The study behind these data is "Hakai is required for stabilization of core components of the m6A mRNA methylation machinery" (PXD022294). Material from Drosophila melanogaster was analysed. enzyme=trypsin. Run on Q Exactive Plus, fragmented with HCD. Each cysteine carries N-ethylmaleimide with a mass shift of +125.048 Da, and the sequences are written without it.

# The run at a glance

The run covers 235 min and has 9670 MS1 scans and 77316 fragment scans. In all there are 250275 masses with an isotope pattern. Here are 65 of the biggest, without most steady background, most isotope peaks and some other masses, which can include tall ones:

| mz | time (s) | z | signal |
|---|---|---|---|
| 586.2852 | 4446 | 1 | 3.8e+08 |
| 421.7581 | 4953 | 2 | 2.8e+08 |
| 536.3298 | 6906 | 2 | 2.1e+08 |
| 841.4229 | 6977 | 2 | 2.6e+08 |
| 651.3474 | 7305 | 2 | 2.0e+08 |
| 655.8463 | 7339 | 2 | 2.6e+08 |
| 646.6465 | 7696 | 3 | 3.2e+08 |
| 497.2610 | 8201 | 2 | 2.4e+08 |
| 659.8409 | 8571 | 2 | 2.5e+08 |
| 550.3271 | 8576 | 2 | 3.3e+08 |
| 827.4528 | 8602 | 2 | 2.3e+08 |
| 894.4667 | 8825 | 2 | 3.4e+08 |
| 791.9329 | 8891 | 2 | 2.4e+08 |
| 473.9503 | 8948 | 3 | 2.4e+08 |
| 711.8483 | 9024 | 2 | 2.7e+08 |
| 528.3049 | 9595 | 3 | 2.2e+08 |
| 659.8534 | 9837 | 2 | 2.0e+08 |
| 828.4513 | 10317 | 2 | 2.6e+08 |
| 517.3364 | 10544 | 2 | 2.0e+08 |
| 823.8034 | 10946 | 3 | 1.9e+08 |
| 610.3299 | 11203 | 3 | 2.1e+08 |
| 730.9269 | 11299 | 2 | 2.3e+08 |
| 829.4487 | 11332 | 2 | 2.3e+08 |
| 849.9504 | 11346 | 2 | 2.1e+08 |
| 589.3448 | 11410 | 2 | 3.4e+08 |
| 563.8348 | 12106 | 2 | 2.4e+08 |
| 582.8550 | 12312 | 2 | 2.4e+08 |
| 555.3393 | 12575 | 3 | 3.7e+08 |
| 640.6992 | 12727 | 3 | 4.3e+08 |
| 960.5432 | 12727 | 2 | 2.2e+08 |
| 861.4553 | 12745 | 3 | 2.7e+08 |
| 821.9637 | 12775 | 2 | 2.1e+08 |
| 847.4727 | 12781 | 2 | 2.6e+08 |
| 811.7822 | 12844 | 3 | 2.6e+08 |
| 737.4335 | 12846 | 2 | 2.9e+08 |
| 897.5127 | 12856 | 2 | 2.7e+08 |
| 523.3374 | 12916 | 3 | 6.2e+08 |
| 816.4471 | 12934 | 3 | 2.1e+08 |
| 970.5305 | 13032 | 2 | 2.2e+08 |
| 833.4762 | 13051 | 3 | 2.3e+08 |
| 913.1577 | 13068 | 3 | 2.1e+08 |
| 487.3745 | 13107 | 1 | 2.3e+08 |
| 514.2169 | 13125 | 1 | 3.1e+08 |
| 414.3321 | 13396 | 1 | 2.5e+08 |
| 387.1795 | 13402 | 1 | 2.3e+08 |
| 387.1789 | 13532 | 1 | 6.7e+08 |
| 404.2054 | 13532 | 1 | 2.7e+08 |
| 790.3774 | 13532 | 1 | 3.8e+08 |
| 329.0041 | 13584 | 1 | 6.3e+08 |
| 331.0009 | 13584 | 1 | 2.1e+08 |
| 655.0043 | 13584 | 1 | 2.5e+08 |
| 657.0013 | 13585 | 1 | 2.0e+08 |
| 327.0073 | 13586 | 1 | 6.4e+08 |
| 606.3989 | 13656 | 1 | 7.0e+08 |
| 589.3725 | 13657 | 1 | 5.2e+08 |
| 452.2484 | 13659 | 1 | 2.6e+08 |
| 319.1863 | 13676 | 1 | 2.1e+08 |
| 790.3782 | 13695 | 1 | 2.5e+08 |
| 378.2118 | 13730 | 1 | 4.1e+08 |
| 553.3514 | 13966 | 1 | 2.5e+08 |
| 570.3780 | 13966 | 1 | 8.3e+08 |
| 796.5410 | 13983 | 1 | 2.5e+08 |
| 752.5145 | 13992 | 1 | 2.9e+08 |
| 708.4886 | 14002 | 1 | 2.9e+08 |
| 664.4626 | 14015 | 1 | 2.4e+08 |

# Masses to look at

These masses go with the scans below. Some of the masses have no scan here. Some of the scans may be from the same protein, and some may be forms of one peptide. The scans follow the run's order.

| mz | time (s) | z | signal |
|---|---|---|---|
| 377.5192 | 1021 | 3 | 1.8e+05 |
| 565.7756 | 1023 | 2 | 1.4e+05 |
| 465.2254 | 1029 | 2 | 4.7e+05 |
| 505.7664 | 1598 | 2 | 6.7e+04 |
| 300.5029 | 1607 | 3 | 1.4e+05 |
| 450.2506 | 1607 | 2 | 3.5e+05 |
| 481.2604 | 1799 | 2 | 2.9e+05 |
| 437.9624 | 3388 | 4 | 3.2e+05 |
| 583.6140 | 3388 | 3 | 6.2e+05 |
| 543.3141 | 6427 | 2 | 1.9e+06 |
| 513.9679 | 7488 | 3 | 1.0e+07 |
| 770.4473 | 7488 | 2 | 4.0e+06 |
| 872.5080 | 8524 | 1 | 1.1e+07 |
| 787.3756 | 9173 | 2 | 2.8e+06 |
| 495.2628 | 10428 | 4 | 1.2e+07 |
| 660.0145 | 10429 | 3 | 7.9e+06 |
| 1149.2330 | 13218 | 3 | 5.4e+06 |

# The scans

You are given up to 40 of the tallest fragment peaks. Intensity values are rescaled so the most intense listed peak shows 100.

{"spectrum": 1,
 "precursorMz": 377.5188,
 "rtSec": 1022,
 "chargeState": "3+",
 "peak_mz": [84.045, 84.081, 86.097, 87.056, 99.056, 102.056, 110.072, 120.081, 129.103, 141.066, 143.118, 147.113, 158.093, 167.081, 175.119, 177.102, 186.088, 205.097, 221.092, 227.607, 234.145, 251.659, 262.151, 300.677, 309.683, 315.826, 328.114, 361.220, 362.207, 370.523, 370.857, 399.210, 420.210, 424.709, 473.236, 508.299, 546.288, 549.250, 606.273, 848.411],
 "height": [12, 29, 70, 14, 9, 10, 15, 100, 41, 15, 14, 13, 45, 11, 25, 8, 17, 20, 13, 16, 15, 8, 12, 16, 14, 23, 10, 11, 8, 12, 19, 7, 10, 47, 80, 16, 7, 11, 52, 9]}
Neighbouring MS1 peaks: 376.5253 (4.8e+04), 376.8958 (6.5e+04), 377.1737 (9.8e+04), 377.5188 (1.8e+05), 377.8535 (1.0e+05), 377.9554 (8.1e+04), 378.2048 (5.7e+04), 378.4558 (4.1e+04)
ID: NAPDDEKVSR [high, 99%]
Peak assignments: y8++ (473.236), y7++ (424.709), a2+ (158.093), imm(K-NH3) (84.081), y1+ (175.119), y8+++ (315.826), b2+ (186.088), y5-H2O++ (300.677), a1+ (87.056), y5++ (309.683), y2+ (262.151), imm(E-H2O) (84.045), y3+ (361.220), PDD internal (328.114), imm(E) (102.056), y7+ (848.411)

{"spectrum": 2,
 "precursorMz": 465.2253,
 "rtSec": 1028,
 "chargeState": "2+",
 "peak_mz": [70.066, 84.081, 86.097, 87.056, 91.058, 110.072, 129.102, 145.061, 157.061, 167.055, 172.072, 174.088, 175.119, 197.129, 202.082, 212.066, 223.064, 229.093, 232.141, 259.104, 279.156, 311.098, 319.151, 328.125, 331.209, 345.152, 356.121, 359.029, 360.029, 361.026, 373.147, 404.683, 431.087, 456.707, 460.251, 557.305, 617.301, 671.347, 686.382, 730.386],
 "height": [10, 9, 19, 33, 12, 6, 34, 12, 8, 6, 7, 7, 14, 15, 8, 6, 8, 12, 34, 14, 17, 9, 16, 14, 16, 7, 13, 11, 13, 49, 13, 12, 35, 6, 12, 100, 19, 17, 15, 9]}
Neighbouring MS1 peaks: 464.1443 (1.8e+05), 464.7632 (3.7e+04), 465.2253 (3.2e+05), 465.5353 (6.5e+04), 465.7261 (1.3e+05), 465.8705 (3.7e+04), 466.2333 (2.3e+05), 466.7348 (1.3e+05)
ID: SGNNPEVGR [high, 99%]
Peak assignments: y5+ (557.305), y2+ (232.141), imm(N) (87.056), y5++ (279.156), y6+ (671.347), y3+ (331.209), y1+ (175.119), b3+ (259.104), b4-NH3+ (356.121), b4+ (373.147), y4+ (460.251), NN internal (229.093), b2+ (145.061), imm(P) (70.066), a4+ (345.152), GN internal (172.072), p-NH3++ (456.707)

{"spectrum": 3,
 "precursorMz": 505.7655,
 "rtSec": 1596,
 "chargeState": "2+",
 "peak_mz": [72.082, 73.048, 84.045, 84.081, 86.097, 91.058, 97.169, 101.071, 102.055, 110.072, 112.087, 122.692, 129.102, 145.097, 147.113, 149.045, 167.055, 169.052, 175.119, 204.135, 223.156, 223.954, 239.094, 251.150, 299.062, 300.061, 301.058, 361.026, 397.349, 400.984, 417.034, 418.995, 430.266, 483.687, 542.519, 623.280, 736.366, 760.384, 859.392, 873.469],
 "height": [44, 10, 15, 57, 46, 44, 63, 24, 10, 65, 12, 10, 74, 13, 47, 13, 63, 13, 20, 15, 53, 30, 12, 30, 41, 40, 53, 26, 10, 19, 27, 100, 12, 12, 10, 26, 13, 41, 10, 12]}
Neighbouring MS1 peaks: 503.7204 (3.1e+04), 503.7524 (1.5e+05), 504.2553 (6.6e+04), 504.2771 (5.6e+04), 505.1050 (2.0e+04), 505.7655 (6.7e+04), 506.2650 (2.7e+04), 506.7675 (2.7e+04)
ID: HIEQDLQK [high, 99%]
Peak assignments: y1-H2O+ (129.102), imm(H) (110.072), imm(K-NH3) (84.081), a2+ (223.156), y1+ (147.113), imm(L/I) (86.097), y6+ (760.384), b2+ (251.150), b5+ (623.280), imm(Q) (101.071), imm(E-H2O) (84.045), b6+ (736.366), y7+ (873.469), imm(E) (102.055)

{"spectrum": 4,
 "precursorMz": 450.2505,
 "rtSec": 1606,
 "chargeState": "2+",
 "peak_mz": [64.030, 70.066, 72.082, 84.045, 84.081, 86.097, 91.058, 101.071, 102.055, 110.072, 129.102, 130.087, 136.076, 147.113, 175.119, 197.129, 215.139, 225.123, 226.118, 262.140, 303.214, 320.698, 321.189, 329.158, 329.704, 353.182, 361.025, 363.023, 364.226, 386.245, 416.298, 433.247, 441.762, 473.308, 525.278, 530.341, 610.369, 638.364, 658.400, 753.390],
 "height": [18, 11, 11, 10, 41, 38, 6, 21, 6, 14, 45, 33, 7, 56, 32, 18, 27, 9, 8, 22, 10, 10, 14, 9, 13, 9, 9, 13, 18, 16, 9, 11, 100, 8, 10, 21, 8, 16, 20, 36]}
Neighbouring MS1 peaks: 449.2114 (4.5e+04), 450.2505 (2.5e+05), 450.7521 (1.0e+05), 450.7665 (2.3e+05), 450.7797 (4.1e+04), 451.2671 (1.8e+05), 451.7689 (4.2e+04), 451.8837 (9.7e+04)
ID: GDRPVLDK [high, 98%]
Peak assignments: y1+ (147.113), y1-H2O+ (129.102), imm(K-NH3) (84.081), imm(L/I) (86.097), b7+ (753.390), y1-NH3+ (130.087), y2+ (262.140), y6++ (364.226), b6+ (638.364), imm(V) (72.082), imm(P) (70.066), b5+ (525.278), b3+ (329.158), a6+ (610.369)

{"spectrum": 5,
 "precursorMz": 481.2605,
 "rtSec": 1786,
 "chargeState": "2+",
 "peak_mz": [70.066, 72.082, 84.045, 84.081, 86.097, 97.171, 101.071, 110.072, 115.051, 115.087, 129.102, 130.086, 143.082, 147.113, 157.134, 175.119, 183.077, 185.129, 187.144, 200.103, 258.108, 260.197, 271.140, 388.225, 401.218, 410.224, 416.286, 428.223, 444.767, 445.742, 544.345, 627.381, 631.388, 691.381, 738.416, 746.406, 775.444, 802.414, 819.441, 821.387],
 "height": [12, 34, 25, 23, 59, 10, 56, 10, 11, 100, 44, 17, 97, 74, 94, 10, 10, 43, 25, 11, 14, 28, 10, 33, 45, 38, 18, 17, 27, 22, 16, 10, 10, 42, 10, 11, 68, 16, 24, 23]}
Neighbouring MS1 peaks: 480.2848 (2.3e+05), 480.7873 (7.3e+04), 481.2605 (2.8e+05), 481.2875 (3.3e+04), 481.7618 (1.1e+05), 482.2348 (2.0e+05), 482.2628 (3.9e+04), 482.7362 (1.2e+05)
ID: AAQM[Oxidation]QGVLK [high, 99%]
Peak assignments: a2+ (115.087), b2+ (143.082), y1+ (147.113), imm(L/I) (86.097), imm(Q) (101.071), y1-H2O+ (129.102), y6+ (691.381), y7++ (410.224), imm(V) (72.082), y2+ (260.197), imm(Q-NH3) (84.045), y7+ (819.441), imm(K-NH3) (84.081), y8++ (445.742), y4+ (416.286), y1-NH3+ (130.086), y5+ (544.345), y7-NH3+ (802.414), AQ internal (200.103), b3+ (271.140), y6-CH4SO+ (627.381)

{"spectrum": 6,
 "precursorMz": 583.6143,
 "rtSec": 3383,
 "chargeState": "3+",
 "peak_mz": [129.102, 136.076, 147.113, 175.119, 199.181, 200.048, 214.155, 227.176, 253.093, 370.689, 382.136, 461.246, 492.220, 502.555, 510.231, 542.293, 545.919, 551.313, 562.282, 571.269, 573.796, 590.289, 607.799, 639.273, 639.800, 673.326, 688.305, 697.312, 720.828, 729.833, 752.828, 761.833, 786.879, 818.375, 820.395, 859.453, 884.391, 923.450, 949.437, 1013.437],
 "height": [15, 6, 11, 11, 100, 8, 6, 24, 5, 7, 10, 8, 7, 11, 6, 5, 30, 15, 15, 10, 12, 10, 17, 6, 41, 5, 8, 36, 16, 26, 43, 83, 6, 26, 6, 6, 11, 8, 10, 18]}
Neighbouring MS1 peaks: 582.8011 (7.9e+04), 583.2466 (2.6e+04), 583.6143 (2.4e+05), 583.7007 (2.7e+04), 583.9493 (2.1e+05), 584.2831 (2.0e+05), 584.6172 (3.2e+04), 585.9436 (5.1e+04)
ID: LIEDHKEFM[Oxidation]ENTAR [high, 99%]
Peak assignments: a2+ (199.181), y12++ (761.833), y12-H2O++ (752.828), y10++ (639.800), y11++ (697.312), y13+++ (545.919), y13++ (818.375), y12-CH4SO++ (729.833), b2+ (227.176), y8+ (1013.437), y10-CH4SO++ (607.799), p-CH4SO+++ (562.282), y1+ (175.119), y7+ (884.391), y9++ (571.269), y8-CH4SO+ (949.437), y5+ (590.289), EDH internal (382.136), y11-H2O++ (688.305), y4+ (461.246), y7-CH4SO+ (820.395), EDHK internal (510.231), y6-CH4SO+ (673.326), DH internal (253.093)

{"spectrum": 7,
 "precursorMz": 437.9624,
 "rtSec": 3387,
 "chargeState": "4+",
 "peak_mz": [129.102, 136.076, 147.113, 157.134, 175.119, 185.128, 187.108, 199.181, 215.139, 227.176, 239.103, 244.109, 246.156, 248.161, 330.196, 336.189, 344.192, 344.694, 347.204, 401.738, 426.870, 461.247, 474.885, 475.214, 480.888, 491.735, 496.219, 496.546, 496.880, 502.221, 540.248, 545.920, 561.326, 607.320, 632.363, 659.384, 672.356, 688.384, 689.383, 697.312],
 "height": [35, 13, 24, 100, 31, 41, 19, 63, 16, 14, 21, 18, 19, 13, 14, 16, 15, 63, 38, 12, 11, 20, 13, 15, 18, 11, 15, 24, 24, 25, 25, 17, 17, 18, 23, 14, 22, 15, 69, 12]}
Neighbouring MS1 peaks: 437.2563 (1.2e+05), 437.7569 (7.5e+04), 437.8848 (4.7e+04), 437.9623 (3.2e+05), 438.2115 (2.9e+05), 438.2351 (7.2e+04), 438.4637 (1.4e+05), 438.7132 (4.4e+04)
The same neutral mass as scan 6, in a different charge state and at about the same time. Shared peaks include scan 6's b2+, y1+, y4+, y11++ and y13+++.
ID: LIEDHKEFM[Oxidation]ENTAR [high, 99%]
Peak assignments: a2+ (199.181), y3+ (347.204), y1+ (175.119), y4+ (461.247), y2+ (246.156), y13+++ (545.920), b2+ (227.176), y11++ (697.312), y10+++ (426.870)

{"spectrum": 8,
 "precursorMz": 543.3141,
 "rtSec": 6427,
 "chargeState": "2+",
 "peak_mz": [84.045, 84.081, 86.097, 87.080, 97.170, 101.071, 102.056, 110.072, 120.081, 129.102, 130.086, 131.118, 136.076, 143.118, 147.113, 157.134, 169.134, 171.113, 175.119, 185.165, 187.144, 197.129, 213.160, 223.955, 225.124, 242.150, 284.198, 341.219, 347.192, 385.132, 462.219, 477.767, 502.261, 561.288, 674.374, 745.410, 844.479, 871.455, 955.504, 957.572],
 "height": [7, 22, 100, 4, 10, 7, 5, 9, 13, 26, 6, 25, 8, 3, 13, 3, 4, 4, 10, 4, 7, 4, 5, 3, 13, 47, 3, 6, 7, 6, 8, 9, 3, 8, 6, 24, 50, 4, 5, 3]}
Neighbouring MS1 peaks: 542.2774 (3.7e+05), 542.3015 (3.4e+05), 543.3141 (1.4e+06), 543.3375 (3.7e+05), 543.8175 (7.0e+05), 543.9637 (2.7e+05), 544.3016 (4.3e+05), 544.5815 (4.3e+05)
ID: LQVALVDAEK [high, 99%]
Peak assignments: imm(L/I) (86.097), y8+ (844.479), b2+ (242.150), y1-H2O+ (129.102), y7+ (745.410), imm(K-NH3) (84.081), y1+ (147.113), b2-NH3+ (225.124), y9-H2O++ (477.767), y5+ (561.288), y4+ (462.219), y3+ (347.192), imm(E-H2O) (84.045), imm(Q) (101.071), y6+ (674.374), y1-NH3+ (130.086), b3+ (341.219), imm(E) (102.056), y9-NH3+ (955.504), LV internal (213.160), VA internal (171.113), LV-CO internal (185.165), VA-CO internal (143.118), VAL internal (284.198)

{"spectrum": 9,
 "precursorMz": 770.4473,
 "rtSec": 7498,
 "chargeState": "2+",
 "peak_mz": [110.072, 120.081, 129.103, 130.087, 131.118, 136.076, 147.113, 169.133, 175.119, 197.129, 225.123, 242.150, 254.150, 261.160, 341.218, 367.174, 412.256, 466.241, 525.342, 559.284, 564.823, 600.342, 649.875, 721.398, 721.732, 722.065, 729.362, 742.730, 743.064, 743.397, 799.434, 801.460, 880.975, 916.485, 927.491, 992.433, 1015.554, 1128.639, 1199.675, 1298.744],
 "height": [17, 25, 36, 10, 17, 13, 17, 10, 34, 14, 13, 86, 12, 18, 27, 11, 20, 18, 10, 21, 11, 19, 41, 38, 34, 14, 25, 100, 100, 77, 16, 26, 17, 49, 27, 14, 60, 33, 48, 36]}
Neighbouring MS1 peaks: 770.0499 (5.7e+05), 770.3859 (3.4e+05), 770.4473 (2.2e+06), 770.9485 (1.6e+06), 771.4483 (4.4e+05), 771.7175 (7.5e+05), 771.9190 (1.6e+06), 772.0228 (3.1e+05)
Relative to scan 8, this peptide measures about 454.27 Da heavier. Recurring here: scan 8's b2+ and b3+. Moved by the same mass: scan 8's y3+ to 801.460 (y7+ here), y4+ to 916.485 (y8+ here), y5+ to 1015.554 (y9+ here), y6+ to 1128.639 (y10+ here), y7+ to 1199.675 (y11+ here).
ID: LQVALVDAEKLNAR [high, 99%]
Peak assignments: b2+ (242.150), y9+ (1015.554), y8+ (916.485), y11+ (1199.675), y12++ (649.875), y12+ (1298.744), y1+ (175.119), y10+ (1128.639), b3+ (341.218), y7+ (801.460), b4+ (412.256), y11++ (600.342), b2-NH3+ (225.123), y10++ (564.823), b5+ (525.342)

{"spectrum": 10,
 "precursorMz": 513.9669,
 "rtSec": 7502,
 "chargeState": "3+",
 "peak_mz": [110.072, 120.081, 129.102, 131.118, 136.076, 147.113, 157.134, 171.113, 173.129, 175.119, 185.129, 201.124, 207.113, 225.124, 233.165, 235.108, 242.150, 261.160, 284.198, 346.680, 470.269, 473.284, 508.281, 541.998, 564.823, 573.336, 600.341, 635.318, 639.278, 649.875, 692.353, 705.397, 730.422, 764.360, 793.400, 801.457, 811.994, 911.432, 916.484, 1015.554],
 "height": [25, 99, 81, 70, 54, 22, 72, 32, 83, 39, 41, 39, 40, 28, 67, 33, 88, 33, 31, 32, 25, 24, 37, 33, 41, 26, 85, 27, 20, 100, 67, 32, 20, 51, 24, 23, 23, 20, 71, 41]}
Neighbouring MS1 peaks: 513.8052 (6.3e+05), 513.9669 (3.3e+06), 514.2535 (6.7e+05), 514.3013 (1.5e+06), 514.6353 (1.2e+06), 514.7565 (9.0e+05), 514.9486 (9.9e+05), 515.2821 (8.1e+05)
Same neutral mass as scan 9, in a different charge state and at about the same time. Recurring here: that scan's b2+, y1+, y7+, y8+, y9+, y10++, y11++ and y12++.
ID: LQVALVDAEKLNAR [high, 99%]
Peak assignments: y12++ (649.875), b2+ (242.150), y11++ (600.341), y8+ (916.484), y9+ (1015.554), y10++ (564.823), y1+ (175.119), y9++ (508.281), y13-NH3++ (705.397), VAL internal (284.198), b2-NH3+ (225.124), y4+ (473.284), y7+ (801.457), y6+ (730.422)

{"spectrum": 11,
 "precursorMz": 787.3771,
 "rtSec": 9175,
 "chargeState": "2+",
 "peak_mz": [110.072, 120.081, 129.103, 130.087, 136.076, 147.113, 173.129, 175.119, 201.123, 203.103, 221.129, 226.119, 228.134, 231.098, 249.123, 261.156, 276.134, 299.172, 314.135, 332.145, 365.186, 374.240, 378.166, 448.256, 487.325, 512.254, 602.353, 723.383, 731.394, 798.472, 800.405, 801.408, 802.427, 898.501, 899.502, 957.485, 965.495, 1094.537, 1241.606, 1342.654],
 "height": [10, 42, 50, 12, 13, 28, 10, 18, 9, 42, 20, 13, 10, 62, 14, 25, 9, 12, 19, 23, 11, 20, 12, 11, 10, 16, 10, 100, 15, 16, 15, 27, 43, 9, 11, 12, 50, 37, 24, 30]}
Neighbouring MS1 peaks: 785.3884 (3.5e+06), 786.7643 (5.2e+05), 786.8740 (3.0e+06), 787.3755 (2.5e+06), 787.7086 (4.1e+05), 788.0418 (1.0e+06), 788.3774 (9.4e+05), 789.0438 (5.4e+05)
ID: TETFEYAEDIINK at M+1 [high, 99%]
Peak assignments: b2+ (231.098), y8+ (965.495), y1-H2O+ (129.103), y7+ (802.427), a2+ (203.103), imm(F) (120.081), y9+ (1094.537), y11+ (1342.654), y1+ (147.113), y2+ (261.156), y10+ (1241.606), b3+ (332.145), y3+ (374.240), TF-CO internal (221.129), b3-H2O+ (314.135), y6+ (731.394), TF internal (249.123), imm(Y) (136.076), y1-NH3+ (130.087), ETF internal (378.166), y5+ (602.353), y4+ (487.325), IN internal (228.134)

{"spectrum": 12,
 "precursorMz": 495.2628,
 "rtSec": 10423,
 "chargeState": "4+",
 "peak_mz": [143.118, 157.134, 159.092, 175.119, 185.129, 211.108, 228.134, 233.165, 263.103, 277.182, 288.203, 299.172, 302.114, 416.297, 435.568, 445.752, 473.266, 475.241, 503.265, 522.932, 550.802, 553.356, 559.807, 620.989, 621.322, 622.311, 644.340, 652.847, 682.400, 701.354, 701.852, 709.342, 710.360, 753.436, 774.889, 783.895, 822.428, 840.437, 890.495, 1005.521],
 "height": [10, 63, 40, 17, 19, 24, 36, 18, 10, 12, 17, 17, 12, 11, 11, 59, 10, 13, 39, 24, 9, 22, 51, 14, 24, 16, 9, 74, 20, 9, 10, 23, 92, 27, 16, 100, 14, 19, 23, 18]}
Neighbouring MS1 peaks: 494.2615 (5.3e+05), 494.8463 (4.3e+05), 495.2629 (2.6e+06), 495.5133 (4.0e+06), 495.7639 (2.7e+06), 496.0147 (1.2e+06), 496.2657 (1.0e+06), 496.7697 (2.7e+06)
ID: VQALFDWLDHAEHKLR [high, 99%]
Peak assignments: y12++ (783.895), y11++ (710.360), y10++ (652.847), AL-CO internal (157.134), y7++ (445.752), y9++ (559.807), imm(W) (159.092), y8++ (503.265), b2+ (228.134), y6+ (753.436), y12+++ (522.932), b2-NH3+ (211.108), y7+ (890.495), y4+ (553.356), y5+ (682.400), AL internal (185.129), y13++ (840.437), y8+ (1005.521), y1+ (175.119), b3+ (299.172), y2+ (288.203), y12-H2O++ (774.889), y4++ (277.182), DW internal (302.114), y10+++ (435.568), y3+ (416.297), FD internal (263.103), y11-NH3++ (701.852), y10-NH3++ (644.340), y9-H2O++ (550.802), y11-H2O++ (701.354)

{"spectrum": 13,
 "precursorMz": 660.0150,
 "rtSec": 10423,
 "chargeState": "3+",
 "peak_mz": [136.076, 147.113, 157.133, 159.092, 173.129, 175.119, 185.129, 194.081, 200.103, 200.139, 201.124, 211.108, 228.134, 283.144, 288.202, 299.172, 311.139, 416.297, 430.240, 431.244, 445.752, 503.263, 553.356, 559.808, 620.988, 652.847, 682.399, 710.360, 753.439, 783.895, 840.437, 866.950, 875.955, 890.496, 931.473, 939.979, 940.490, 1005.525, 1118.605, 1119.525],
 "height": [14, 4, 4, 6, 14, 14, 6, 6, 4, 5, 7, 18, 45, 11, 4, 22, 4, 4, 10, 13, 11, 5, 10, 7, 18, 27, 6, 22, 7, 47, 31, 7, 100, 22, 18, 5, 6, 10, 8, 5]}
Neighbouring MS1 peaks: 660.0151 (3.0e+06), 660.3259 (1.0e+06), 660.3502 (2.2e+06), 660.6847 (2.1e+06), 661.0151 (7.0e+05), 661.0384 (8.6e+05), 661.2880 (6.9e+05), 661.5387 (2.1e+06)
The same neutral mass as scan 12, at another charge and at about the same time. The peaks in common include that scan's y7++, y8+, y8++, y9++, y10++, y11++, y12++ and y13++.
ID: VQALFDWLDHAEHKLR [high, 99%]
Peak assignments: y14++ (875.955), y12++ (783.895), b2+ (228.134), y13++ (840.437), y10++ (652.847), y11++ (710.360), b3+ (299.172), y7+ (890.496), b2-NH3+ (211.108), y15-NH3++ (931.473), y1+ (175.119), y7++ (445.752), y8+ (1005.525), y4+ (553.356), y9+ (1118.605), y6+ (753.439), y14-H2O++ (866.950), y9++ (559.808), imm(W) (159.092), y5+ (682.399), AL internal (185.129), y8++ (503.263), a2+ (200.139), y15++ (939.979), y2+ (288.202), QA internal (200.103), AL-CO internal (157.133), y3+ (416.297)

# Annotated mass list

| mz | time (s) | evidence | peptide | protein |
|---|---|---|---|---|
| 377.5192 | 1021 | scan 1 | NAPDDEKVSR | shot |
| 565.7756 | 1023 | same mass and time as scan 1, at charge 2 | NAPDDEKVSR | shot |
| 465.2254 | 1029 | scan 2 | SGNNPEVGR | shot |
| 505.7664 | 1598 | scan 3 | HIEQDLQK | shot |
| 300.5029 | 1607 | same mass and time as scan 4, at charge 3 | GDRPVLDK | shot |
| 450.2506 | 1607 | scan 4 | GDRPVLDK | shot |
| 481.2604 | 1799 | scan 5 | AAQM[Oxidation]QGVLK | shot |
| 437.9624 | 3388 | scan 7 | LIEDHKEFM[Oxidation]ENTAR | shot |
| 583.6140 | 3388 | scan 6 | LIEDHKEFM[Oxidation]ENTAR | shot |
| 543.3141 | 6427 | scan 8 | LQVALVDAEK | shot |
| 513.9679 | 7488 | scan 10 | LQVALVDAEKLNAR | shot |
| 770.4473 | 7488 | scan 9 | LQVALVDAEKLNAR | shot |
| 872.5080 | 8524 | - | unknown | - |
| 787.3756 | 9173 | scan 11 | TETFEYAEDIINK at M+1 | shot |
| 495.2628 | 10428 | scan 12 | VQALFDWLDHAEHKLR | shot |
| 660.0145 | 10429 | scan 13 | VQALFDWLDHAEHKLR | shot |
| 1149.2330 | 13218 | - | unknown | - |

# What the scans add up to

- Scans 1, 2, 3, 4, 5, 6, 7, 8, 9, 10, 11, 12 and 13: 10 peptides of Short stop, isoform H (shot, A1Z9J3). These scans cover residues 7934-7941, 8014-8021, 8023-8031, 8039-8047, 8070-8099, 8103-8112, 8133-8145 and 8225-8238 of its 8805 residues.